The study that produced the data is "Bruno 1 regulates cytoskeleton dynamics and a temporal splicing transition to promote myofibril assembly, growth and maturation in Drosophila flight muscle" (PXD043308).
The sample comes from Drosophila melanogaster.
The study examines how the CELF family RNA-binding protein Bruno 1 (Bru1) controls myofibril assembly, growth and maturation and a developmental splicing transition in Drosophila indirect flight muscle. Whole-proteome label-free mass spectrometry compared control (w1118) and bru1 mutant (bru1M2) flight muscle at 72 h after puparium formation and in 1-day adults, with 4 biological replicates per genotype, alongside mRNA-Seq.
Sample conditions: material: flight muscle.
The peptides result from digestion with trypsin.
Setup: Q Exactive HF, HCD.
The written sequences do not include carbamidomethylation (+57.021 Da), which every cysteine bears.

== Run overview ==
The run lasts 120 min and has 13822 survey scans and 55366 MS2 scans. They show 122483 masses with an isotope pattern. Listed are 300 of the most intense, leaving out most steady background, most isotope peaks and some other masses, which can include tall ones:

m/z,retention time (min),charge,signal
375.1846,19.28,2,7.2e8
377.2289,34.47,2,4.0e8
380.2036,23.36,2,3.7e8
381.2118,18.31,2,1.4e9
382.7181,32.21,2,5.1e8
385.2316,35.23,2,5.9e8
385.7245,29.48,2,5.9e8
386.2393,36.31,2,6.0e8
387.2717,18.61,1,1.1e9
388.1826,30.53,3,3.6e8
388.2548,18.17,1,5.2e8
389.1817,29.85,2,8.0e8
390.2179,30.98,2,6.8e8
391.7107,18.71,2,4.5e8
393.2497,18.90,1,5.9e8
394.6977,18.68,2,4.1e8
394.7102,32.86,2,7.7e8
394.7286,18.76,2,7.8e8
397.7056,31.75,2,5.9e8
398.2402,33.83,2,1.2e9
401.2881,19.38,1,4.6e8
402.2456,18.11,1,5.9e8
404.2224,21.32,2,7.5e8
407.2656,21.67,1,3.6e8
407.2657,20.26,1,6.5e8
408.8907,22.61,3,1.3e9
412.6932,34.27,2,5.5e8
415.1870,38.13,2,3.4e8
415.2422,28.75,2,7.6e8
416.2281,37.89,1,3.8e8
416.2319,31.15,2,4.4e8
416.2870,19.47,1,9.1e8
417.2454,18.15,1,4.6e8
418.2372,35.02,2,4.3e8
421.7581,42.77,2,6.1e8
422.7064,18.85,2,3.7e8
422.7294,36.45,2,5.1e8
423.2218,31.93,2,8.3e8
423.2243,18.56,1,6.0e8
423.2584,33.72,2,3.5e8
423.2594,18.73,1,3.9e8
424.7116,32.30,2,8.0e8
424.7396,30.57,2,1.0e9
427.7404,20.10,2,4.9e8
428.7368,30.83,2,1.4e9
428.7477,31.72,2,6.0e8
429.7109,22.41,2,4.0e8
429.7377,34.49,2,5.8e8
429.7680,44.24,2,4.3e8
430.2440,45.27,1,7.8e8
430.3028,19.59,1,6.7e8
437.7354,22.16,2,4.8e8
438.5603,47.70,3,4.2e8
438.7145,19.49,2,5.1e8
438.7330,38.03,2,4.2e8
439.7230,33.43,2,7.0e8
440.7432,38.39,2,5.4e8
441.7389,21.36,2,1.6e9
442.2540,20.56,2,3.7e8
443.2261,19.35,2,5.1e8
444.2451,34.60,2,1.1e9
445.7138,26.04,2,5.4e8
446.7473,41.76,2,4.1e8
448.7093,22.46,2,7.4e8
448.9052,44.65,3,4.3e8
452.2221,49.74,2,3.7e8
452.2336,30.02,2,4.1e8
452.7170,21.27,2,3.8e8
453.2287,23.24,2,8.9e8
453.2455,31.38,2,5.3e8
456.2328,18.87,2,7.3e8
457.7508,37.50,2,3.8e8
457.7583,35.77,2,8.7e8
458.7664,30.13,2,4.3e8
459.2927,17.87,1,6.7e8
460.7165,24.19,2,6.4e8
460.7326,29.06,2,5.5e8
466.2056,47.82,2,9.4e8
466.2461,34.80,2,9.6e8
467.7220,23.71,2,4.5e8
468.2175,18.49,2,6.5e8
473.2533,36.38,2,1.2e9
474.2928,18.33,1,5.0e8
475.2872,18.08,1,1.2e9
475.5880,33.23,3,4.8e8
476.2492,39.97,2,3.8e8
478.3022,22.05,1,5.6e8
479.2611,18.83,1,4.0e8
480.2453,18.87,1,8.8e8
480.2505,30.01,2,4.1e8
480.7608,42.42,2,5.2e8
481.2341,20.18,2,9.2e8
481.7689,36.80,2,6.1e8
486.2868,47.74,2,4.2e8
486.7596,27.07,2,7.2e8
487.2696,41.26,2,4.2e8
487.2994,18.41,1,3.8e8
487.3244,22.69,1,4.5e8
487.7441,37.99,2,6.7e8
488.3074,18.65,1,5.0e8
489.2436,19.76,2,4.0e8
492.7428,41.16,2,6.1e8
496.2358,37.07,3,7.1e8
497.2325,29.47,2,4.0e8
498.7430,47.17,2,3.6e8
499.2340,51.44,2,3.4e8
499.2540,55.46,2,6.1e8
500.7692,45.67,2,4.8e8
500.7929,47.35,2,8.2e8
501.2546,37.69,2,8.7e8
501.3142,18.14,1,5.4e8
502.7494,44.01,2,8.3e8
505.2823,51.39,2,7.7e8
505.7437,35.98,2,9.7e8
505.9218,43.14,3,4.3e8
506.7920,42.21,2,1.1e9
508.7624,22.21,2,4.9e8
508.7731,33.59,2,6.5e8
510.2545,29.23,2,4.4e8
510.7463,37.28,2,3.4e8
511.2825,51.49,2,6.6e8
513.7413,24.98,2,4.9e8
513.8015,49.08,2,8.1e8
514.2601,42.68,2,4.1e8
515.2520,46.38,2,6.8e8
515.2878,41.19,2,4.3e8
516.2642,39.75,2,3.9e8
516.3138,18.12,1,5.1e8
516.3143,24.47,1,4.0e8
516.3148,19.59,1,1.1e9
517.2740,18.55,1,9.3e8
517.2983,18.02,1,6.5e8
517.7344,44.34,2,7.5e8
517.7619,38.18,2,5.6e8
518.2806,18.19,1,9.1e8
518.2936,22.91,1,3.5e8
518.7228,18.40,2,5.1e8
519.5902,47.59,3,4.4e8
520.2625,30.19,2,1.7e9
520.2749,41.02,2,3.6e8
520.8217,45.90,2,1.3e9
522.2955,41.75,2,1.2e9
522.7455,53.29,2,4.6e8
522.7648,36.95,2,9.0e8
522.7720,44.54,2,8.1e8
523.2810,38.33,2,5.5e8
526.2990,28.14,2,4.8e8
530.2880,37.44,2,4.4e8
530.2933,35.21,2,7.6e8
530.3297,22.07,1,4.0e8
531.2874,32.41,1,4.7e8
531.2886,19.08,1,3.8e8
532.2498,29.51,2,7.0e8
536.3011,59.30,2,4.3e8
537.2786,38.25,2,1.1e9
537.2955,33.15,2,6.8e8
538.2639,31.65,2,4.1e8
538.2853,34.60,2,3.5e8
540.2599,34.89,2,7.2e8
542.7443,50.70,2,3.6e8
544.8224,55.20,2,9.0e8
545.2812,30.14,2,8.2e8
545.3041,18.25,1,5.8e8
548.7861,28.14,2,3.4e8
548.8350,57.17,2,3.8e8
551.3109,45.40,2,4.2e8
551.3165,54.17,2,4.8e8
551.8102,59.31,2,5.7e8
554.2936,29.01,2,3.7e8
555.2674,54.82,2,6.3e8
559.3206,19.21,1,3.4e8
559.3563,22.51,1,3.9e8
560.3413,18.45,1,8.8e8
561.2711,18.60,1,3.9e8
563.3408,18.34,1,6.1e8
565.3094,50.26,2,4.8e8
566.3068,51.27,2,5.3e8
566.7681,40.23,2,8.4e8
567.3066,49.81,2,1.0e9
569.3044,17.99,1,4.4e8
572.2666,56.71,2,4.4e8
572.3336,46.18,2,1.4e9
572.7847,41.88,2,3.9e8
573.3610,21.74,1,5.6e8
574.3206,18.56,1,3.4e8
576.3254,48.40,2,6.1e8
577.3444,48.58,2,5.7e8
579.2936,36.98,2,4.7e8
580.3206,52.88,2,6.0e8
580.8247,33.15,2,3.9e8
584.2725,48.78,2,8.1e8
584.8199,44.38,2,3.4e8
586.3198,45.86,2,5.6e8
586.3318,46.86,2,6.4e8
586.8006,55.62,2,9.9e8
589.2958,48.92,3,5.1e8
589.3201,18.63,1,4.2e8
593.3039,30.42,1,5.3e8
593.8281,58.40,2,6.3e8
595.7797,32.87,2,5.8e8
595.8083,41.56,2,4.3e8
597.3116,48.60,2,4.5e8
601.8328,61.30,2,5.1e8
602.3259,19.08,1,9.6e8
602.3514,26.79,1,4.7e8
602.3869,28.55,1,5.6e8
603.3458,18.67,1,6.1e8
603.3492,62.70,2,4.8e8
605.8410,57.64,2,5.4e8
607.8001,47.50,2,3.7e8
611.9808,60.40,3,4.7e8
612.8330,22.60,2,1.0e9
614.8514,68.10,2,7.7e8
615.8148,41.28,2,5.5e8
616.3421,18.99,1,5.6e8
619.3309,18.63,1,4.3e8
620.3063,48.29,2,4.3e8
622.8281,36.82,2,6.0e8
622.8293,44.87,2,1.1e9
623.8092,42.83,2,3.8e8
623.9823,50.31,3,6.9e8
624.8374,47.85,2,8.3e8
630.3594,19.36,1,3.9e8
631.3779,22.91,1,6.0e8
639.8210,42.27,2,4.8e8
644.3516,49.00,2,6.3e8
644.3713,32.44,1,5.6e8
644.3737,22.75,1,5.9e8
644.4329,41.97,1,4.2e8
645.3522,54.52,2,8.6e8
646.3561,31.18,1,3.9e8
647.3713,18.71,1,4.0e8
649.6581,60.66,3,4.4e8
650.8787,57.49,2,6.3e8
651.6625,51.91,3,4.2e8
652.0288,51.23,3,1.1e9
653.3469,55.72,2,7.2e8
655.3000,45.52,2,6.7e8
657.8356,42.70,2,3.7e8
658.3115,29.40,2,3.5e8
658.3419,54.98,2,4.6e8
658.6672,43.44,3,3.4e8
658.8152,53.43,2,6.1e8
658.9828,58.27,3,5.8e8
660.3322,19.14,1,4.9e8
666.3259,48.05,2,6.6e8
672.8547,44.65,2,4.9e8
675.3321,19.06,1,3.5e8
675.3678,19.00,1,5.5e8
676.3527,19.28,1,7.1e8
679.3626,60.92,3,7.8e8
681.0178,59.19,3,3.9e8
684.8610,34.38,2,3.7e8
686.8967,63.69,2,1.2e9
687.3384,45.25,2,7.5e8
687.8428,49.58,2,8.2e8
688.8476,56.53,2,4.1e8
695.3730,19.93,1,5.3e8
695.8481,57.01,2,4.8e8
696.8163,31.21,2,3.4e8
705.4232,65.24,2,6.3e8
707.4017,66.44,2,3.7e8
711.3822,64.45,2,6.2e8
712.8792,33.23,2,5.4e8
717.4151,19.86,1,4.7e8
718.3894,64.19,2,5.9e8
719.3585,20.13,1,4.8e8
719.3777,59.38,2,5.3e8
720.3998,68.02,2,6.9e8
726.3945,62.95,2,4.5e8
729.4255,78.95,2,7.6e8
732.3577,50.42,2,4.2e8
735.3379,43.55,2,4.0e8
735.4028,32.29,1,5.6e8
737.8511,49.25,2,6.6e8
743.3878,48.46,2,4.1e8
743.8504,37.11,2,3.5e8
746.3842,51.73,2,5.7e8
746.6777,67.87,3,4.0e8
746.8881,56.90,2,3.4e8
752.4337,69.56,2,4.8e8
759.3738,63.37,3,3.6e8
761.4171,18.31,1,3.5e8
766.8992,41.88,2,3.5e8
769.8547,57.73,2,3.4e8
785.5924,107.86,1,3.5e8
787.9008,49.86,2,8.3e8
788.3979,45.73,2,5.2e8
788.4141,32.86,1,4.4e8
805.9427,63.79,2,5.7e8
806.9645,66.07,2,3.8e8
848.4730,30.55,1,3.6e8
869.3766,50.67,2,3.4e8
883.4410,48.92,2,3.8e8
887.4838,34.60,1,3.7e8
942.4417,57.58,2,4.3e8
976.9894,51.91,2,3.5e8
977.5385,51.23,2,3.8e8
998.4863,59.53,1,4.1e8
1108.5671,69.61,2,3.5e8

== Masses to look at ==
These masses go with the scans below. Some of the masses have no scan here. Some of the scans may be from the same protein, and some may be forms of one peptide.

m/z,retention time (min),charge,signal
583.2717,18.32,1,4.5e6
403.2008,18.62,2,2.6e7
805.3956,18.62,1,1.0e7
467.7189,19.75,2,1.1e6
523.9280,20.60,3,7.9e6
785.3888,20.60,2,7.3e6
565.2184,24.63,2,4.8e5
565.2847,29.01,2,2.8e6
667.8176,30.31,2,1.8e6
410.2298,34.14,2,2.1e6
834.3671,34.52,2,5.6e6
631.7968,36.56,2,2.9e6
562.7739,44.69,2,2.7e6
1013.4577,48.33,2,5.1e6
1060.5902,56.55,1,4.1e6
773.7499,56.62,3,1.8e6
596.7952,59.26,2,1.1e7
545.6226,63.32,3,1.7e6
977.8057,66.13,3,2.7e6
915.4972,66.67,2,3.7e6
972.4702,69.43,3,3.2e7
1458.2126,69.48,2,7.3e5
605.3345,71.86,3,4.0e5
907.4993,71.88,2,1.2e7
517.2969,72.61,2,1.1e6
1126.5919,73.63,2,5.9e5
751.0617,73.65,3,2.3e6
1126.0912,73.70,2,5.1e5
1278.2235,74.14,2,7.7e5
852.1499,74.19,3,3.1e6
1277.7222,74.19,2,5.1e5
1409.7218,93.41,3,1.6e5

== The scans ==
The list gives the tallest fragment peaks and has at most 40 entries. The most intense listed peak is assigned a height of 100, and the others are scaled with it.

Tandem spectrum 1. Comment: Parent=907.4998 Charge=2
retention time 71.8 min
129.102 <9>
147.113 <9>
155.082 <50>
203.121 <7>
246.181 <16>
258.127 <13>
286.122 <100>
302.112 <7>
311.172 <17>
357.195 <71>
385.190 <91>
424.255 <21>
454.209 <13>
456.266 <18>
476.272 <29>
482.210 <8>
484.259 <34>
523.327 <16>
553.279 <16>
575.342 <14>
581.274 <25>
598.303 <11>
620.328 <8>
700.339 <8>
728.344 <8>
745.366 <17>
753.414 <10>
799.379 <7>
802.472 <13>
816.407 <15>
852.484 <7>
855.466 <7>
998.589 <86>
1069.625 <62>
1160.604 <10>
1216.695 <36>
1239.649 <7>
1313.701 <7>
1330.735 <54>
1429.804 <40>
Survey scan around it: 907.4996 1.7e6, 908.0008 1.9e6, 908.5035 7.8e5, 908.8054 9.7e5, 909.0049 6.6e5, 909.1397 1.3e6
Candidate sequences:
1. PGMVVNFAPVNLVTEVK (firm)
Protein: Elongation factor 1-alpha 2 (eEF1alpha2, P05303)
Peak identities:
129.102  y1-H2O
147.113  y1
155.082  b2
246.181  y2
258.127  a3
286.122  b3
311.172  PVN internal
357.195  a4
385.190  b4
424.255  PVNL internal
456.266  a5
476.272  y4
484.259  b5
523.327  PVNLV internal
575.342  y5
581.274  b6-NH3
598.303  b6
728.344  b7-NH3
745.366  b7
799.379  b8-NH3
802.472  y7
816.407  b8
998.589  y9
1069.625  y10
1216.695  y11
1239.649  b12
1313.701  y12-NH3
1330.735  y12
1429.804  y13

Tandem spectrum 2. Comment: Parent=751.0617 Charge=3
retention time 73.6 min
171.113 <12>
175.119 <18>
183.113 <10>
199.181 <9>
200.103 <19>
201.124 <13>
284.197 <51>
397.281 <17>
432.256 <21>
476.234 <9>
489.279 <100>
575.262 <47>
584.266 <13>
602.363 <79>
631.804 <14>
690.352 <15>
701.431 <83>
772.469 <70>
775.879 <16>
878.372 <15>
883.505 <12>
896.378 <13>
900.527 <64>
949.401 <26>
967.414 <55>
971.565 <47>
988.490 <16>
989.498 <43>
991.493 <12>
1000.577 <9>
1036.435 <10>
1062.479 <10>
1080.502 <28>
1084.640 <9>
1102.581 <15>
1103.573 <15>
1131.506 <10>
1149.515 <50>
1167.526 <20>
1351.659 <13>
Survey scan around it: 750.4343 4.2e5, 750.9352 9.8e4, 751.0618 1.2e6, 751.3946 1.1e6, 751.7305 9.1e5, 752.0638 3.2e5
Candidate sequences:
1. EGADVHTDAAISLAQAVLGGTVR (firm)
Protein: DnaJ homolog l(2)tid, mitochondrial (l(2)tid, Q27237)
Peak identities:
171.113  AV internal
175.119  y1
183.113  IS-H2O internal
200.103  AQ internal
201.124  IS internal
284.197  AVL internal
432.256  y4
489.279  y5
575.262  b12-H2O²⁺
584.266  b12²⁺
602.363  y6
631.804  b13-H2O²⁺
701.431  y7
772.469  y8
775.879  b16²⁺
878.372  b9-H2O
883.505  y9-NH3
896.378  b9
900.527  y9
949.401  b10-H2O
967.414  b10
971.565  y10
989.498  b21²⁺
1062.479  b11-H2O
1080.502  b11
1084.640  y11
1149.515  b12-H2O
1167.526  b12
1351.659  b14

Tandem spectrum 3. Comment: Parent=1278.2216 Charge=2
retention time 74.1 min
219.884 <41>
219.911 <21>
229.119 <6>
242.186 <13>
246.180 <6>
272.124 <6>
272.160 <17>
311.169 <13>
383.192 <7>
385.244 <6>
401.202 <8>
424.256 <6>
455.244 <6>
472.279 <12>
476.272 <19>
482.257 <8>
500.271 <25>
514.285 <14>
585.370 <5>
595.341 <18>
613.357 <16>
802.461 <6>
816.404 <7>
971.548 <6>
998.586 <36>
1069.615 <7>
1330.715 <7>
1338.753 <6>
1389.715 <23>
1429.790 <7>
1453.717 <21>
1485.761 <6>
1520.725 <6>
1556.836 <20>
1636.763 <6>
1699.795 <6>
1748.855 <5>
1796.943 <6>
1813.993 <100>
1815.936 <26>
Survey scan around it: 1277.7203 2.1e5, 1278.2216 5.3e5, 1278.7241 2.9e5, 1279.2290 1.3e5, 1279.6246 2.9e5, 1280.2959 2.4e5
Candidate sequences:
1. VETGLLKPGMVVNFAPVNLVTEVK selected as M+1 (firm)
Protein: Elongation factor 1-alpha 2 (eEF1alpha2, P05303)
Peak identities:
229.119  b2
242.186  LK internal
246.180  y2
272.160  TGL internal
311.169  PVN internal
385.244  TGLL internal
401.202  ETGL internal
424.256  PVNL internal
472.279  a5
476.272  y4
482.257  b5-H2O
500.271  b5
595.341  b6-H2O
613.357  b6
802.461  y7
971.548  y18²⁺
998.586  y9
1069.615  y10
1330.715  y12
1338.753  b13
1429.790  y13
1556.836  b15
1796.943  y17-NH3
1813.993  y17

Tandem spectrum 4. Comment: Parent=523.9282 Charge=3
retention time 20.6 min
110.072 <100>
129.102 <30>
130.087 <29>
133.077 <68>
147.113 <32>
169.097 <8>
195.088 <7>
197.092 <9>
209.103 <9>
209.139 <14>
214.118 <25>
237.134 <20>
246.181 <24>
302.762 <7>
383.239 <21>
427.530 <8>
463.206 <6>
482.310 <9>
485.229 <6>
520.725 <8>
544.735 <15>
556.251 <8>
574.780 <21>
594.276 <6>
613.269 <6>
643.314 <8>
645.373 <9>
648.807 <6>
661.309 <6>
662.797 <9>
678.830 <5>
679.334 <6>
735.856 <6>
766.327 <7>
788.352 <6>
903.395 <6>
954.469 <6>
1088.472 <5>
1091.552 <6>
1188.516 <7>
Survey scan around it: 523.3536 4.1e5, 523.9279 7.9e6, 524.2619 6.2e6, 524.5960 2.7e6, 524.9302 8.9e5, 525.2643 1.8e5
Candidate sequences:
1. VNAHGHGDHYVHVK (firm)
Protein: DnaJ homolog l(2)tid, mitochondrial (l(2)tid, Q27237)
Peak identities:
110.072  H immonium
129.102  y1-H2O
130.087  y1-NH3
147.113  y1
195.088  HG internal
197.092  b2-NH3
209.103  AH internal
209.139  VH-CO internal
214.118  b2
237.134  VH internal
246.181  y2
383.239  y3
463.206  b9²⁺
482.310  y4
544.735  b10²⁺
574.780  y10²⁺
594.276  b11²⁺
643.314  y11²⁺
645.373  y5
662.797  b12²⁺
678.830  y12²⁺
679.334  y12²⁺+i
735.856  y13²⁺
788.352  b8
954.469  y8
1088.472  b10
1091.552  y9

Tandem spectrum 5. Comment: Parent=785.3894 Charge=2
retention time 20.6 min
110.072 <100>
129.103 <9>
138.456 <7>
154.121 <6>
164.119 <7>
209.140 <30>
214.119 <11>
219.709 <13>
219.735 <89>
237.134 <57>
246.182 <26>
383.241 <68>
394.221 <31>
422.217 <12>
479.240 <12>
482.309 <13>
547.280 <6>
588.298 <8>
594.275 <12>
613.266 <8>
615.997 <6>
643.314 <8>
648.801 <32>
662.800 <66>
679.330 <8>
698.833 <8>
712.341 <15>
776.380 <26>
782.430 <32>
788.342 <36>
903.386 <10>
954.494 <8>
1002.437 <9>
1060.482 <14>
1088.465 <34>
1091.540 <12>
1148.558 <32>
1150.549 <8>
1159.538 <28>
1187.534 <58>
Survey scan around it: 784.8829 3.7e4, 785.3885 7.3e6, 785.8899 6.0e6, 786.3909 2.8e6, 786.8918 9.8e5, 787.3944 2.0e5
The same neutral mass as scan 4, in a different charge state and at about the same time. Recurring here: that scan's b10, b11²⁺, b12²⁺, y2, y3, y4, y9 and y11²⁺.
Candidate sequences:
1. VNAHGHGDHYVHVK (firm)
Protein: DnaJ homolog l(2)tid, mitochondrial (l(2)tid, Q27237)
Peak identities:
110.072  H immonium
129.103  y1-H2O
209.140  VH-CO internal
214.119  b2
237.134  VH internal
246.182  y2
383.241  y3
394.221  a4
422.217  b4
479.240  b5
482.309  y4
594.275  b11²⁺
643.314  y11²⁺
662.800  b12²⁺
712.341  b13²⁺
776.380  p-H2O²⁺
782.430  y6
788.342  b8
1088.465  b10
1091.540  y9
1148.558  y10
1159.538  a11
1187.534  b11

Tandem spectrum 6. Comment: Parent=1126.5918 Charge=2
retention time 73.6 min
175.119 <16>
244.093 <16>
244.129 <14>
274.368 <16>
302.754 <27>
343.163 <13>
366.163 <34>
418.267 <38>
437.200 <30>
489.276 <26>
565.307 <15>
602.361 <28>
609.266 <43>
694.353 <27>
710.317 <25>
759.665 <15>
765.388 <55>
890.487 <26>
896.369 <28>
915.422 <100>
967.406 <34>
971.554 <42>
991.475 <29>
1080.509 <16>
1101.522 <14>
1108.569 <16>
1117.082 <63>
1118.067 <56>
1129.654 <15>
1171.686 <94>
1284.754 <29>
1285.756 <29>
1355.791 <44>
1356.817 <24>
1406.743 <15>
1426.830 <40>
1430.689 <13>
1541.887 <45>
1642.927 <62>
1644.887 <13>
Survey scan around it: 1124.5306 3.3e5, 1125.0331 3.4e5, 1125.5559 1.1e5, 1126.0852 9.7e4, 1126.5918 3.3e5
Candidate sequences:
1. EGADVHTDAAISLAQAVLGGTVR selected as M+1 (firm)
Protein: DnaJ homolog l(2)tid, mitochondrial (l(2)tid, Q27237)
Peak identities:
175.119  y1
244.093  GAD internal
343.163  GADV internal
489.276  y5
602.361  y6
609.266  b6
710.317  b7
890.487  y18²⁺
896.369  b9
967.406  b10
971.554  y10
1080.509  b11
1117.082  p-H2O²⁺
1171.686  y12
1284.754  y13
1285.756  y13+i
1355.791  y14
1426.830  y15
1541.887  y16
1642.927  y17

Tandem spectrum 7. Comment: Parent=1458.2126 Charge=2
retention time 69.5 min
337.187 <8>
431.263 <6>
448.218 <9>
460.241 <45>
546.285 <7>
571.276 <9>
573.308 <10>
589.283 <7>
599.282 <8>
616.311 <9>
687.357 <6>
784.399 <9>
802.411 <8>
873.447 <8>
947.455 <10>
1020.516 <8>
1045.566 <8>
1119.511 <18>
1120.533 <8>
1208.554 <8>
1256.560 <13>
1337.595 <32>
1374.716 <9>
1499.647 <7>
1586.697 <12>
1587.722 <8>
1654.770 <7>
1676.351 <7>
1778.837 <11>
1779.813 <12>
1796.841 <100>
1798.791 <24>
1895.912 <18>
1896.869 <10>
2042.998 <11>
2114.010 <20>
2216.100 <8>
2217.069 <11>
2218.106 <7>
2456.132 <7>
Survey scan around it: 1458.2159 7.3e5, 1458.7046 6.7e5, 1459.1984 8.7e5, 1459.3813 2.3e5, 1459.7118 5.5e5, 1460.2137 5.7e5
Candidate sequences:
1. IGYNPASVAFVPISGWHGDNMLEPSEK (firm)
Protein: Elongation factor 1-alpha 2 (eEF1alpha2, P05303)
Peak identities:
448.218  b4
460.241  y4
571.276  y5-H2O
573.308  PASVAF internal
589.283  y5
599.282  b6-NH3
616.311  b6
784.399  b8-H2O
802.411  b8
873.447  b9
947.455  y8
1020.516  b10
1119.511  y10
1256.560  y11
1499.647  y13
1586.697  y14
1778.837  y16-H2O
1779.813  y16-NH3
1796.841  y16
1895.912  y17
2114.010  y19

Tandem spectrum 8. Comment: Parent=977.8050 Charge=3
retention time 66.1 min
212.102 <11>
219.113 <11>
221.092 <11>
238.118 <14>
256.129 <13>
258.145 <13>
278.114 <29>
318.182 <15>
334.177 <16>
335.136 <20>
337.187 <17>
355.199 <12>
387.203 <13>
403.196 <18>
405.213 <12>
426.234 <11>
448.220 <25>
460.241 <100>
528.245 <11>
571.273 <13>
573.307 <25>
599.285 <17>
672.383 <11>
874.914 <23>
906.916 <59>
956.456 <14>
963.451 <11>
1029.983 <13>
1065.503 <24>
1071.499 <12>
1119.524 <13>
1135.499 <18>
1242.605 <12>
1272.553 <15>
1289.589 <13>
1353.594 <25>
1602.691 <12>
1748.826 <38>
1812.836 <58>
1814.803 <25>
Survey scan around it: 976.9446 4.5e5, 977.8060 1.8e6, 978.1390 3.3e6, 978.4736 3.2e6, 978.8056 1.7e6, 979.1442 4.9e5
Against scan 7, this peptide measures about 15.98 Da heavier. Recurring here: scan 7's b4 and y4. Shifted by that mass: that scan's y8 to 963.451, y10 to 1135.499, y11 to 1272.553, y14 to 1602.691, y16 to 1812.836.
Candidate sequences:
1. IGYNPASVAFVPISGWHGDNM[Oxidation]LEPSEK (good)
Protein: Elongation factor 1-alpha 2 (eEF1alpha2, P05303)
Peak identities:
212.102  NP internal
219.113  AF internal
221.092  GY internal
238.118  PAS-H2O internal
256.129  PAS internal
258.145  y2-H2O
278.114  YN internal
318.182  VAF internal
334.177  b3
335.136  GYN internal
355.199  PASV internal
405.213  SVAF internal
426.234  PASVA internal
448.220  b4
460.241  y4
528.245  b5-NH3
571.273  y5-H2O
573.307  PASVAF internal
599.285  b6-NH3
874.914  y16-CH4SO²⁺
906.916  y16²⁺
956.456  y17²⁺
963.451  y8
1029.983  y18²⁺
1065.503  y19²⁺
1071.499  y10-CH4SO
1135.499  y10
1242.605  y23²⁺
1272.553  y11
1602.691  y14
1748.826  y16-CH4SO
1812.836  y16

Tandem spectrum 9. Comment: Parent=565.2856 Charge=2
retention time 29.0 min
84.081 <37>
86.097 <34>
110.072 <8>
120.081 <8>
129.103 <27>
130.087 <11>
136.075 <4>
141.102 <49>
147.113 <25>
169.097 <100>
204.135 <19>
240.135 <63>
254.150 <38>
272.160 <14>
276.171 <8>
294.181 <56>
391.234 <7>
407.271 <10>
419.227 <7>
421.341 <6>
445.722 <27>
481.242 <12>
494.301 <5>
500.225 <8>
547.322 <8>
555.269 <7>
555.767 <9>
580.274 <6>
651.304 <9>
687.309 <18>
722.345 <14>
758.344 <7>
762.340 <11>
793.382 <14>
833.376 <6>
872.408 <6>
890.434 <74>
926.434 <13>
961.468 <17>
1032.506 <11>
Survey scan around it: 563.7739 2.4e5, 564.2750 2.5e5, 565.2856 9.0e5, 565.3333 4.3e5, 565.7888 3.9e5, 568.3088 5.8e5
Candidate sequences: no reliable match

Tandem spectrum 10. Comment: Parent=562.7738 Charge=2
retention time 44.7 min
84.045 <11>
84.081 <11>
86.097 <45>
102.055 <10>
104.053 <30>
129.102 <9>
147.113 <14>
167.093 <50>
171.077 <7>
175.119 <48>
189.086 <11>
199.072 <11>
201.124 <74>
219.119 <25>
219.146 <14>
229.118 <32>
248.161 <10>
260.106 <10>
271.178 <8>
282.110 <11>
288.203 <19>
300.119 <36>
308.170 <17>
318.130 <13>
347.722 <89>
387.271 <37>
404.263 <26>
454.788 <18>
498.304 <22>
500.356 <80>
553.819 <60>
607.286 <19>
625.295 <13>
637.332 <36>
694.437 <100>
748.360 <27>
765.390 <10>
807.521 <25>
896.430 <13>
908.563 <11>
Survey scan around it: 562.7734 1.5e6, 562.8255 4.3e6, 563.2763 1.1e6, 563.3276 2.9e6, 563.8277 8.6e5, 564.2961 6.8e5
Candidate sequences:
1. DLMQGGQFTK (firm)
Protein: NADP-retinol dehydrogenase (CG30491;CG30495, Q7JUS1)
Peak identities:
84.045  Q-NH3 immonium
84.081  K-NH3 immonium
86.097  L/I immonium
104.053  M immonium
129.102  y1-H2O
147.113  y1
201.124  a2
229.118  b2
248.161  y2
637.332  y6
748.360  y7-NH3
765.390  y7
896.430  y8

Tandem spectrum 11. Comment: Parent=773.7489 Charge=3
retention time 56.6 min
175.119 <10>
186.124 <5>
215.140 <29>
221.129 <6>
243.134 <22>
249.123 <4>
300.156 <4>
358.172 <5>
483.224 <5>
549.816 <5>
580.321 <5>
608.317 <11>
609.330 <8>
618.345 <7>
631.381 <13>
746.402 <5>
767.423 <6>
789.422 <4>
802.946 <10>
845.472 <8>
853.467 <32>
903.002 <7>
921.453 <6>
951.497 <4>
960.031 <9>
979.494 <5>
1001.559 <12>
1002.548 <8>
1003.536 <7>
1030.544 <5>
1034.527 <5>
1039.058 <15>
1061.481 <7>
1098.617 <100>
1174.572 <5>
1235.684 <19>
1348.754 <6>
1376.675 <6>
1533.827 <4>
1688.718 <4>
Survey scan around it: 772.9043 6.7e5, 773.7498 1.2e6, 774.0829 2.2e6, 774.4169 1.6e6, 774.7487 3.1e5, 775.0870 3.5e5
Candidate sequences:
1. LEGTNVTANALHPGVVDTEIIR (firm)
Protein: NADP-retinol dehydrogenase (CG30491;CG30495, Q7JUS1)
Peak identities:
175.119  y1
215.140  a2
243.134  b2
300.156  b3
358.172  TANA internal
549.816  y10²⁺
609.330  y11-H2O²⁺
618.345  y11²⁺
631.381  y5
746.402  y6
767.423  y14²⁺
802.946  y15²⁺
845.472  y7
853.467  y16²⁺
903.002  y17²⁺
951.497  y18-NH3²⁺
960.031  y18²⁺
1001.559  y9
1030.544  y20-NH3²⁺
1039.058  y20²⁺
1098.617  y10
1235.684  y11
1348.754  y12
1533.827  y14

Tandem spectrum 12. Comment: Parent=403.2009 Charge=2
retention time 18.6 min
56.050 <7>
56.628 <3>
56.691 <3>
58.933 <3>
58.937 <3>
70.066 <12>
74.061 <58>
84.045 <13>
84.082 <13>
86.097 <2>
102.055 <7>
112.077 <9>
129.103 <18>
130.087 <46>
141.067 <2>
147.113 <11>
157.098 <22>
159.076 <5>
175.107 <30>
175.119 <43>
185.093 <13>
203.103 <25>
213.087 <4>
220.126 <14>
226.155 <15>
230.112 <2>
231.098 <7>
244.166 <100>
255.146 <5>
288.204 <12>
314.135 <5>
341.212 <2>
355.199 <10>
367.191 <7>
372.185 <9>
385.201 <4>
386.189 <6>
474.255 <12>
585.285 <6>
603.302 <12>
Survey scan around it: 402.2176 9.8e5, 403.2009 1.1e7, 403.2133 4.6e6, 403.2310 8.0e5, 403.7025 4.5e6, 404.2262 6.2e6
Candidate sequences:
1. TTETEPK (firm)
Protein: Elongation factor 1-alpha 2 (eEF1alpha2, P05303)
Peak identities:
70.066  P immonium
74.061  a1
84.045  E-H2O immonium
84.082  K-NH3 immonium
102.055  E immonium
129.103  y1-H2O
130.087  y1-NH3
147.113  y1
175.107  a2
185.093  b2-H2O
203.103  b2
213.087  TE-H2O internal
226.155  y2-H2O
231.098  TE internal
244.166  y2
314.135  b3-H2O
355.199  y3-H2O
474.255  y4
585.285  y5-H2O
603.302  y5

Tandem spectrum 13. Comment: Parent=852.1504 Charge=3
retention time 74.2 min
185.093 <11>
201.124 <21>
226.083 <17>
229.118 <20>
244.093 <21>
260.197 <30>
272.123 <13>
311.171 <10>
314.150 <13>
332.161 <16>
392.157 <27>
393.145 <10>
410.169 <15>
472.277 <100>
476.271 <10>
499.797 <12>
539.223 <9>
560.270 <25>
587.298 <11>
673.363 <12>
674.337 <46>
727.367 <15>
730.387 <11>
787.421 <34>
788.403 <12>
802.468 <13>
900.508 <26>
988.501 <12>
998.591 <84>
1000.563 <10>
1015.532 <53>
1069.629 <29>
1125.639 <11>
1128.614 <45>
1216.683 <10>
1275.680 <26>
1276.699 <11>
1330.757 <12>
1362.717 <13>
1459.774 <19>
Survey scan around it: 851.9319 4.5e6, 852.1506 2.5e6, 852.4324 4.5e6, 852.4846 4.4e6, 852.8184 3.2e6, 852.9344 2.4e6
Relative to scan 1, the neutral mass is about 740.44 Da heavier. Recurring here: that scan's y4, y7, y9, y10 and y11. Moved by the same mass: that scan's b4 to 1125.639 (b11 here).
Candidate sequences:
1. VETGLLKPGMVVNFAPVNLVTEVK (good)
Protein: Elongation factor 1-alpha 2 (eEF1alpha2, P05303)
Peak identities:
201.124  a2
229.118  b2
311.171  PVN internal
476.271  y4
499.797  y9²⁺
802.468  y7
998.591  y9
1069.629  y10
1125.639  b11
1216.683  y11
Likely interfering peptide: ENPSFLDLISDPDLK, charge 2, m/z 851.93; its peaks: b2 244.093, y2 260.197, y4 472.277, y6 674.337, y7 787.421, y8 900.508, y9 1015.532, y10 1128.614, y11 1275.680, y12 1362.717, y13 1459.774

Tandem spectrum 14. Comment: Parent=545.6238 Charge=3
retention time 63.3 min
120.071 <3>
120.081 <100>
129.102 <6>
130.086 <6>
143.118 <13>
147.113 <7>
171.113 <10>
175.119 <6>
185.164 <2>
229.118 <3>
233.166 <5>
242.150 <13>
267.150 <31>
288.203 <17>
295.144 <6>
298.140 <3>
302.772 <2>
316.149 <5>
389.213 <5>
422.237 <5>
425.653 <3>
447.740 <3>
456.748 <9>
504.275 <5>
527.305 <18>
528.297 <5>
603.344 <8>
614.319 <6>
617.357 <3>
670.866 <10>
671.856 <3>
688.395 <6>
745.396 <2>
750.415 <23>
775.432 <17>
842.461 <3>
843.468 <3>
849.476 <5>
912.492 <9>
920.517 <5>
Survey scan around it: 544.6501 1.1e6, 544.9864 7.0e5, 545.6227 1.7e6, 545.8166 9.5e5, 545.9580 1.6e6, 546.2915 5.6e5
Candidate sequences:
1. FFLDSLHSALNSGVK (firm)
Protein: Ubiquitin carboxyl-terminal hydrolase Usp2 (Usp2, Q8IQ27)
Peak identities:
120.081  F immonium
129.102  y1-H2O
130.086  y1-NH3
147.113  y1
229.118  LD internal
267.150  a2
295.144  b2
298.140  LDS-H2O internal
316.149  LDS internal
447.740  y9-H2O²⁺
456.748  y9²⁺
504.275  y5
614.319  y12²⁺
617.357  y6
670.866  y13²⁺
688.395  y7
775.432  y8
912.492  y9

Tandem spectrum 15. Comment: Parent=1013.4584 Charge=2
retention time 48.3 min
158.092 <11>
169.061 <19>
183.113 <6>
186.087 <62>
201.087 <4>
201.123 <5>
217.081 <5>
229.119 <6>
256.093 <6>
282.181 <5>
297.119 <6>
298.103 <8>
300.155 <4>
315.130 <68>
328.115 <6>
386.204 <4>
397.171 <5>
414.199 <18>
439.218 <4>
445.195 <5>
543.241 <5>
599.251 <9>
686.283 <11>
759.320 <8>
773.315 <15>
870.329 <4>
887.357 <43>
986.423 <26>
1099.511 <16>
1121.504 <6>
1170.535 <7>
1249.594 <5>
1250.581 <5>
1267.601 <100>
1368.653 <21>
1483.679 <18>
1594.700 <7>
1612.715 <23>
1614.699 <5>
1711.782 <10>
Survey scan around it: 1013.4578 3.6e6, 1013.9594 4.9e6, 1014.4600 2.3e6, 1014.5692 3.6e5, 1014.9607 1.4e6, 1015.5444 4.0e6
Candidate sequences:
1. NAEVEDTPALVNSSCYEK (firm)
Protein: Glycine cleavage system H protein, mitochondrial (ppl, Q9U616)
Peak identities:
158.092  a2
169.061  b2-NH3
186.087  b2
201.087  AE internal
201.123  EV-CO internal
217.081  DT internal
229.119  EV internal
282.181  PAL internal
297.119  b3-H2O
298.103  b3-NH3
300.155  AEV internal
315.130  b3
386.204  a4
397.171  b4-NH3
414.199  b4
439.218  y3
445.195  VEDT internal
543.241  b5
599.251  y4
686.283  y5
759.320  b7
773.315  y6
870.329  y7-NH3
887.357  y7
986.423  y8
1099.511  y9
1249.594  y11-H2O
1250.581  y11-NH3
1267.601  y11
1368.653  y12
1483.679  y13
1594.700  y14-H2O
1612.715  y14
1711.782  y15

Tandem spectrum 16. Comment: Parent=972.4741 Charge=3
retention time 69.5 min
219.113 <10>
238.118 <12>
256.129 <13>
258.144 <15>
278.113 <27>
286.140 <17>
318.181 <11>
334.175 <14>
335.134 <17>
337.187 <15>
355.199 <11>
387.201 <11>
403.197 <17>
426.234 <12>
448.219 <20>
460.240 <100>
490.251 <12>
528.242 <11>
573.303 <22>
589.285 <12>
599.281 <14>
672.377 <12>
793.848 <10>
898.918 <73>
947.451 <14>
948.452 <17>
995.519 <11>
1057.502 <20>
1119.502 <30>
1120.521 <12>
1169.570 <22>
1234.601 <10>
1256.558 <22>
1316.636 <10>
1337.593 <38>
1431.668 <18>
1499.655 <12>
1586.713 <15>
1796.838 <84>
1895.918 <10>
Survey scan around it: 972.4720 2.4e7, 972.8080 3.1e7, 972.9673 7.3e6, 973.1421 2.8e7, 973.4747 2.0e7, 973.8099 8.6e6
Same neutral mass as scan 7, in a different charge state and at about the same time. Shared peaks include that scan's y5, y8, y10, y11, y13, y14, y16 and y17.
Candidate sequences:
1. IGYNPASVAFVPISGWHGDNMLEPSEK (good)
Protein: Elongation factor 1-alpha 2 (eEF1alpha2, P05303)
Peak identities:
219.113  AF internal
238.118  PAS-H2O internal
256.129  PAS internal
258.144  y2-H2O
278.113  YN internal
286.140  y5-H2O²⁺
318.181  VAF internal
334.175  b3
335.134  GYN internal
355.199  PASV internal
426.234  PASVA internal
448.219  b4
460.240  y4
528.242  b5-NH3
573.303  PASVAF internal
589.285  y5
599.281  b6-NH3
793.848  y14²⁺
898.918  y16²⁺
947.451  y8
948.452  y17²⁺
1057.502  y19²⁺
1119.502  y10
1234.601  y23²⁺
1256.558  y11
1499.655  y13
1586.713  y14
1796.838  y16
1895.918  y17
Likely interfering peptide: IGDVQDFSSFTSAVIDDK, charge 2, m/z 972.46; its peaks: y4 490.251, y11 1169.570, y12 1316.636, y13 1431.668

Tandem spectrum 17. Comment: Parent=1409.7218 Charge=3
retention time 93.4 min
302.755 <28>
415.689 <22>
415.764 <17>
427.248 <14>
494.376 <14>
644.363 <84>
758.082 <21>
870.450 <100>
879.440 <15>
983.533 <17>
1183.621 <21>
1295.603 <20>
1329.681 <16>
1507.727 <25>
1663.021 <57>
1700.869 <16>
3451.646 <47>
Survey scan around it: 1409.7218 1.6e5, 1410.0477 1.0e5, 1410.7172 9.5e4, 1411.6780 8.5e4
Candidate sequences:
1. HEWVEVVSGSNAIVGISSYAQEALGDVVFAQLPEPGTELK selected as M+1 (tentative)
2. HEWVEVVSGSNAIVGISSYAQEALGDVVFAQ[Deamidated]LPEPGTELK (speculative)
Protein: Glycine cleavage system H protein, mitochondrial (ppl, Q9U616), if the peptide is right
Peak identities (first sequence):
644.363  y6
870.450  y8
879.440  b7
983.533  y9
1295.603  b12
1329.681  y12
1507.727  b14

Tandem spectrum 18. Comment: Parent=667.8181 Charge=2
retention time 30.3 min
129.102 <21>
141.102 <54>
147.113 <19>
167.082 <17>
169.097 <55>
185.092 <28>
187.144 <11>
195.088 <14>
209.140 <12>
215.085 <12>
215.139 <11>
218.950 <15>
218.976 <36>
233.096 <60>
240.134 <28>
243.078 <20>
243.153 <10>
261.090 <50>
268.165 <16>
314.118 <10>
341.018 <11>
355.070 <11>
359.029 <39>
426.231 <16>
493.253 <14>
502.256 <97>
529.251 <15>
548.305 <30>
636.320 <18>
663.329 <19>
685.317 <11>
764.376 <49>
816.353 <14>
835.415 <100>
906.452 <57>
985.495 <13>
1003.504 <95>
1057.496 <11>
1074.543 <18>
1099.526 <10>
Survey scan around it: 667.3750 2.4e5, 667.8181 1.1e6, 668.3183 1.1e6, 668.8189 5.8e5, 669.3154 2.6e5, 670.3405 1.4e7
Candidate sequences:
1. EMAPAATDTQTAK (firm)
Protein: NADP-retinol dehydrogenase (CG30491;CG30495, Q7JUS1)
Peak identities:
129.102  y1-H2O
141.102  AP-CO internal
147.113  y1
169.097  AP internal
233.096  a2
240.134  APA internal
243.078  b2-H2O
261.090  b2
314.118  b3-H2O
493.253  y10-H2O²⁺
502.256  y10²⁺
548.305  y5
663.329  y6
764.376  y7
835.415  y8
906.452  y9
985.495  y10-H2O
1003.504  y10
1074.543  y11

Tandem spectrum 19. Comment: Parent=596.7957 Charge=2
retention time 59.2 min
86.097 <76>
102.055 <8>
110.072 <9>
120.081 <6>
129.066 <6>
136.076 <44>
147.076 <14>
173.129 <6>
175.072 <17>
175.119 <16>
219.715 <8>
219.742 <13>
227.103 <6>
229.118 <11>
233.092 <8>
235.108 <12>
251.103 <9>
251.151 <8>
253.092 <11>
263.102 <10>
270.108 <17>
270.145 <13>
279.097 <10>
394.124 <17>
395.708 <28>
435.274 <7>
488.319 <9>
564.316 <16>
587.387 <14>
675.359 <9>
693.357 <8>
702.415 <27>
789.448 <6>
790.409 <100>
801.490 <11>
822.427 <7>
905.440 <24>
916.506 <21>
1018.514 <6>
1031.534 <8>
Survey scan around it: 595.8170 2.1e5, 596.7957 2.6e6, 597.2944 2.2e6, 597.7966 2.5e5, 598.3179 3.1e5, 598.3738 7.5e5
Candidate sequences:
1. SSIDPEELFR (firm)
Protein: DnaJ homolog l(2)tid, mitochondrial (l(2)tid, Q27237)
Peak identities:
86.097  L/I immonium
102.055  E immonium
120.081  F immonium
147.076  a2
175.072  b2
175.119  y1
227.103  PE internal
229.118  ID internal
270.145  b3-H2O
395.708  y6²⁺
435.274  y3
564.316  y4
693.357  y5
790.409  y6
905.440  y7
1018.514  y8

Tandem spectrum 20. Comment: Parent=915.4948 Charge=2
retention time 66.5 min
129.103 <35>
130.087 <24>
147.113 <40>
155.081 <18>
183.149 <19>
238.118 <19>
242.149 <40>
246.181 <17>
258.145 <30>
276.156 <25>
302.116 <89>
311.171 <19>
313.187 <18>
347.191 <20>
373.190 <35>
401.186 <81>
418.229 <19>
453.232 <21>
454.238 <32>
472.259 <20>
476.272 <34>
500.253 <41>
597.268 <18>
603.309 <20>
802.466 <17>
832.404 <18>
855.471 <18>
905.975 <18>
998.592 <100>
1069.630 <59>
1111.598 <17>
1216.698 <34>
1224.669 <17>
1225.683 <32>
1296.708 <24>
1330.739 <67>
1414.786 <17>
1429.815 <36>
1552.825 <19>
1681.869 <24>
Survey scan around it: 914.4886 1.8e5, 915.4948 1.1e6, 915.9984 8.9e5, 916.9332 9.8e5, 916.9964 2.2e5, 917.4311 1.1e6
Relative to scan 1, the neutral mass is about 15.99 Da heavier. Recurring here: scan 1's y2, y4, y7, y9, y10, y11, y12 and y13. Moved by the same mass: scan 1's b3 to 302.116, b4 to 401.186, b5 to 500.253, b8 to 832.404.
Candidate sequences:
1. PGM[Oxidation]VVNFAPVNLVTEVK (firm)
Protein: Elongation factor 1-alpha 2 (eEF1alpha2, P05303)
Peak identities:
129.103  y1-H2O
130.087  y1-NH3
147.113  y1
155.081  b2
238.118  b3-CH4SO
246.181  y2
302.116  b3
311.171  PVN internal
313.187  VVN internal
373.190  a4
401.186  b4
472.259  a5
476.272  y4
500.253  b5
597.268  b6-NH3
802.466  y7
832.404  b8
998.592  y9
1069.630  y10
1216.698  y11
1330.739  y12
1429.815  y13

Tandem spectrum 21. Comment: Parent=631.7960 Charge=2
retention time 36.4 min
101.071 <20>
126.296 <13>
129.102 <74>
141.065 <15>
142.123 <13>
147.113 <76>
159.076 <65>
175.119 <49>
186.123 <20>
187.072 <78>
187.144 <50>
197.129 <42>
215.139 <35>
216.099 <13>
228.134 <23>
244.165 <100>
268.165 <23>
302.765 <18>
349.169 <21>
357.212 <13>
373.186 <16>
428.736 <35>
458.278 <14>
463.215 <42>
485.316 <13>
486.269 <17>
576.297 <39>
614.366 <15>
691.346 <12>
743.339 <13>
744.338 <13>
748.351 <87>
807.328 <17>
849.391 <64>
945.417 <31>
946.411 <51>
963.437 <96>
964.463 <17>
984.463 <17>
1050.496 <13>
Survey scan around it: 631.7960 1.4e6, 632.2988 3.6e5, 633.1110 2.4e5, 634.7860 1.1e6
Candidate sequences:
1. GEINTGDLNSDK (firm)
Protein: NADP-retinol dehydrogenase (CG30491;CG30495, Q7JUS1)
Peak identities:
129.102  y1-H2O
147.113  y1
159.076  a2
187.072  b2
216.099  NT internal
228.134  IN internal
349.169  y3
463.215  y4
576.297  y5
748.351  y7
849.391  y8
945.417  y9-H2O
946.411  y9-NH3
963.437  y9

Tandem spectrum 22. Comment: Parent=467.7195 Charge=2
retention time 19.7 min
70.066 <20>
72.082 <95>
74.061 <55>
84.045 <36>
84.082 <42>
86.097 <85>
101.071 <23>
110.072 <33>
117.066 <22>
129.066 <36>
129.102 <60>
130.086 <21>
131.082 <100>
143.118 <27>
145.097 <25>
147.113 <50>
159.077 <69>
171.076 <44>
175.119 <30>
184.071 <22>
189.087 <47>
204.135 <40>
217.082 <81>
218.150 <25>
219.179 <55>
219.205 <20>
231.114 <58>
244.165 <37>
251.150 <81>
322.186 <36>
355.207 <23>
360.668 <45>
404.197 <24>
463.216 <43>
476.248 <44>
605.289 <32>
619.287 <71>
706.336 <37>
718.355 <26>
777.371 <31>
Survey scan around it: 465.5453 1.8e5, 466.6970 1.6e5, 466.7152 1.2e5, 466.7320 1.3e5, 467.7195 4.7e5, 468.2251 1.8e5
Candidate sequences:
1. TDVSQCPK (firm)
Protein: GEO07678p1 (Npc2b, Q9VFN7)
Peak identities:
70.066  P immonium
72.082  V immonium
74.061  a1
84.045  Q-NH3 immonium
84.082  K-NH3 immonium
101.071  Q immonium
129.102  y1-H2O
130.086  y1-NH3
147.113  y1
189.087  a2
217.082  b2
244.165  y2
404.197  y3
619.287  y5
718.355  y6

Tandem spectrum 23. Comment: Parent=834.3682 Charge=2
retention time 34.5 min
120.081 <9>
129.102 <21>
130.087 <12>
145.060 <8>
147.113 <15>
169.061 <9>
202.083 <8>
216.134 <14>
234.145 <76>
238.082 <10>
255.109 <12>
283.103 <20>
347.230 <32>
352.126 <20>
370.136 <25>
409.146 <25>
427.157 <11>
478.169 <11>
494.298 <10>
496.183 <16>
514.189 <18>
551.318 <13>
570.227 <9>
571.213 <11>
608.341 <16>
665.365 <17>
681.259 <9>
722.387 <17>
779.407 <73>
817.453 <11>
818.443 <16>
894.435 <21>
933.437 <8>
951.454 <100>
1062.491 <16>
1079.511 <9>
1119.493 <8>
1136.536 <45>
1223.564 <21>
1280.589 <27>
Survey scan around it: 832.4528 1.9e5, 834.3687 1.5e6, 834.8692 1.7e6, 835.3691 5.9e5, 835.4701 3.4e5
Candidate sequences:
1. EGGGSGSGQGDGGGGGFISK (firm)
Protein: DnaJ homolog l(2)tid, mitochondrial (l(2)tid, Q27237)
Peak identities:
120.081  F immonium
129.102  y1-H2O
130.087  y1-NH3
145.060  GS internal
147.113  y1
169.061  b2-H2O
202.083  GGS internal
216.134  y2-H2O
234.145  y2
283.103  b4-H2O
347.230  y3
370.136  b5-H2O
427.157  b6-H2O
494.298  y4
514.189  b7-H2O
551.318  y5
571.213  b8-H2O
608.341  y6
665.365  y7
722.387  y8
779.407  y9
894.435  y10
933.437  y11-H2O
951.454  y11
1062.491  y12-NH3
1079.511  y12
1136.536  y13
1223.564  y14
1280.589  y15

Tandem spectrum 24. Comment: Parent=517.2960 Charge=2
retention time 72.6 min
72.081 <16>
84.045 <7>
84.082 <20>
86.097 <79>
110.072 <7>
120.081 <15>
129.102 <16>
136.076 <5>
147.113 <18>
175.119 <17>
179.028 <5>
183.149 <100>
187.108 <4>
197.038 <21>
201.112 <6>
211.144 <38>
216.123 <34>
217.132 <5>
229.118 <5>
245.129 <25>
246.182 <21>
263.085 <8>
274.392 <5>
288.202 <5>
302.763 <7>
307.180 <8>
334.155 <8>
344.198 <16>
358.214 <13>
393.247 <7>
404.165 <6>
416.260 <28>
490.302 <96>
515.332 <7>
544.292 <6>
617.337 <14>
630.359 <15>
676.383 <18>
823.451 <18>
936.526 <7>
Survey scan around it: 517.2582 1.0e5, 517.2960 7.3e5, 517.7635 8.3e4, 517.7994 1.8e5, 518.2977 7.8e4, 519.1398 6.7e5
Candidate sequences:
1. PLFWPFVK (firm)
Protein: NADP-retinol dehydrogenase (CG30491;CG30495, Q7JUS1)
Peak identities:
72.081  V immonium
84.082  K-NH3 immonium
86.097  L/I immonium
120.081  F immonium
129.102  y1-H2O
147.113  y1
183.149  a2
211.144  b2
217.132  PF-CO internal
245.129  PF internal
246.182  y2
334.155  FW internal
344.198  PFV internal
358.214  b3
393.247  y3
490.302  y4
544.292  b4
676.383  y5
823.451  y6
936.526  y7

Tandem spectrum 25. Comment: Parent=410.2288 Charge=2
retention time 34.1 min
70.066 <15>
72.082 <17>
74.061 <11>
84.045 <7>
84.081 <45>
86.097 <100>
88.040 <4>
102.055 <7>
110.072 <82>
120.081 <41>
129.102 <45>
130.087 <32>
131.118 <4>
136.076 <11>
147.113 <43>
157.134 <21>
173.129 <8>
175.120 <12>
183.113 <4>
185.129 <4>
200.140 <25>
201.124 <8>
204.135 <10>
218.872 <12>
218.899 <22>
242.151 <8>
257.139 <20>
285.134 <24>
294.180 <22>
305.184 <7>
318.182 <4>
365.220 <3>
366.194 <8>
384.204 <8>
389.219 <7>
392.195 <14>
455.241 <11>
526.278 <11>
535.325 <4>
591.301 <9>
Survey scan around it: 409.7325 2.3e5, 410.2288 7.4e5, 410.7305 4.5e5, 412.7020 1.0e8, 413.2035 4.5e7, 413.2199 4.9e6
Candidate sequences:
1. HFVAAFK (firm)
Protein: NADP-retinol dehydrogenase (CG30491;CG30495, Q7JUS1)
Peak identities:
72.082  V immonium
84.081  K-NH3 immonium
110.072  H immonium
120.081  F immonium
129.102  y1-H2O
130.087  y1-NH3
147.113  y1
242.151  VAA internal
257.139  a2
285.134  b2
294.180  y2
318.182  FVA internal
365.220  y3
366.194  b3-H2O
384.204  b3
389.219  FVAA internal
455.241  b4
526.278  b5
535.325  y5

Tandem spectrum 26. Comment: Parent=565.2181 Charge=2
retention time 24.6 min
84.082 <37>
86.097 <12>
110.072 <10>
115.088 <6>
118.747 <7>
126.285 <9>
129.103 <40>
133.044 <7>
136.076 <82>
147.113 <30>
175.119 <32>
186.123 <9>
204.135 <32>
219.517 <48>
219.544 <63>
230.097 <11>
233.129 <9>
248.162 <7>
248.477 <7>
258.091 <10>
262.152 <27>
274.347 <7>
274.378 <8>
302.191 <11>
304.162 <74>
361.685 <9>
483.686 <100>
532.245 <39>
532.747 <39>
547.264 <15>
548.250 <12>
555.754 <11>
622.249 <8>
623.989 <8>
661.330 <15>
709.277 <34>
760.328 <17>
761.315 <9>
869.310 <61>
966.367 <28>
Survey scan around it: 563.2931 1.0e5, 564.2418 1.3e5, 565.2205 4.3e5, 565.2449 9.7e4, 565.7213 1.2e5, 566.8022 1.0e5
Candidate sequences:
1. YPCSECEGK (firm)
Protein: DnaJ homolog l(2)tid, mitochondrial (l(2)tid, Q27237)
Peak identities:
84.082  K-NH3 immonium
129.103  y1-H2O
133.044  C(cam) immonium
136.076  Y immonium
147.113  y1
186.123  y2-H2O
204.135  y2
233.129  a2
483.686  y8²⁺
622.249  y5
709.277  y6
869.310  y7
966.367  y8

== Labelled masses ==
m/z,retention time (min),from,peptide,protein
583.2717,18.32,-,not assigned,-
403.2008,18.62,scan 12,TTETEPK,eEF1alpha2
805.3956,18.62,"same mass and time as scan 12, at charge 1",TTETEPK,eEF1alpha2
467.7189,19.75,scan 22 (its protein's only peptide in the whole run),TDVSQCPK,Npc2b (rests on one peptide)
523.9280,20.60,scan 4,VNAHGHGDHYVHVK,l(2)tid
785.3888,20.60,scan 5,VNAHGHGDHYVHVK,l(2)tid
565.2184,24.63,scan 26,YPCSECEGK,l(2)tid
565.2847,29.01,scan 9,not assigned,-
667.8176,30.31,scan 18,EMAPAATDTQTAK,NADP-retinol dehydrogenase (Q7JUS1)
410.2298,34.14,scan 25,HFVAAFK,NADP-retinol dehydrogenase (Q7JUS1)
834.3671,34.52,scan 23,EGGGSGSGQGDGGGGGFISK,l(2)tid
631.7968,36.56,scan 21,GEINTGDLNSDK,NADP-retinol dehydrogenase (Q7JUS1)
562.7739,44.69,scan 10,DLMQGGQFTK,NADP-retinol dehydrogenase (Q7JUS1)
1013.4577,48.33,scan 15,NAEVEDTPALVNSSCYEK,ppl
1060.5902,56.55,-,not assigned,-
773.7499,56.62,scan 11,LEGTNVTANALHPGVVDTEIIR,NADP-retinol dehydrogenase (Q7JUS1)
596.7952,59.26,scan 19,SSIDPEELFR,l(2)tid
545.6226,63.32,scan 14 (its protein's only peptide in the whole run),FFLDSLHSALNSGVK,Usp2 (rests on one peptide)
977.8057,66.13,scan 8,IGYNPASVAFVPISGWHGDNM[Oxidation]LEPSEK,eEF1alpha2
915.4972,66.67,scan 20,PGM[Oxidation]VVNFAPVNLVTEVK,eEF1alpha2
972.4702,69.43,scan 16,IGYNPASVAFVPISGWHGDNMLEPSEK,eEF1alpha2
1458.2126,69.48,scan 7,IGYNPASVAFVPISGWHGDNMLEPSEK,eEF1alpha2
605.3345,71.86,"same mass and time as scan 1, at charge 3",PGMVVNFAPVNLVTEVK,eEF1alpha2
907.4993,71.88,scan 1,PGMVVNFAPVNLVTEVK,eEF1alpha2
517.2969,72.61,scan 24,PLFWPFVK,NADP-retinol dehydrogenase (Q7JUS1)
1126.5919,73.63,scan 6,EGADVHTDAAISLAQAVLGGTVR selected as M+1,l(2)tid
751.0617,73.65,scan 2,EGADVHTDAAISLAQAVLGGTVR,l(2)tid
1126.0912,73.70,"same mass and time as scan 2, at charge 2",EGADVHTDAAISLAQAVLGGTVR,l(2)tid
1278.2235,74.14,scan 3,VETGLLKPGMVVNFAPVNLVTEVK selected as M+1,eEF1alpha2
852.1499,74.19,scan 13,VETGLLKPGMVVNFAPVNLVTEVK,eEF1alpha2
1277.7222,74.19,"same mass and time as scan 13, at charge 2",VETGLLKPGMVVNFAPVNLVTEVK,eEF1alpha2
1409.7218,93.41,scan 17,HEWVEVVSGSNAIVGISSYAQEALGDVVFAQLPEPGTELK selected as M+1 (uncertain),"ppl, if the peptide is right"

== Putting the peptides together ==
- Scans 1, 3, 7, 8, 12, 13, 16 and 20: 4 peptides of Elongation factor 1-alpha 2 (eEF1alpha2, P05303). These scans cover residues 181-207, 267-290 and 386-392 of its 462 residues.
- Scans 2, 4, 5, 6, 19, 23 and 26: 5 peptides of DnaJ homolog l(2)tid, mitochondrial (l(2)tid, Q27237). These scans cover residues 164-173, 278-286, 333-355, 387-400 and 495-514 of its 520 residues.
- Scans 10, 11, 18, 21, 24 and 25: 6 peptides of NADP-retinol dehydrogenase (CG30491;CG30495, Q7JUS1). These scans cover residues 30-39, 113-119, 187-198, 224-245, 261-268 and 301-313 of its 331 residues.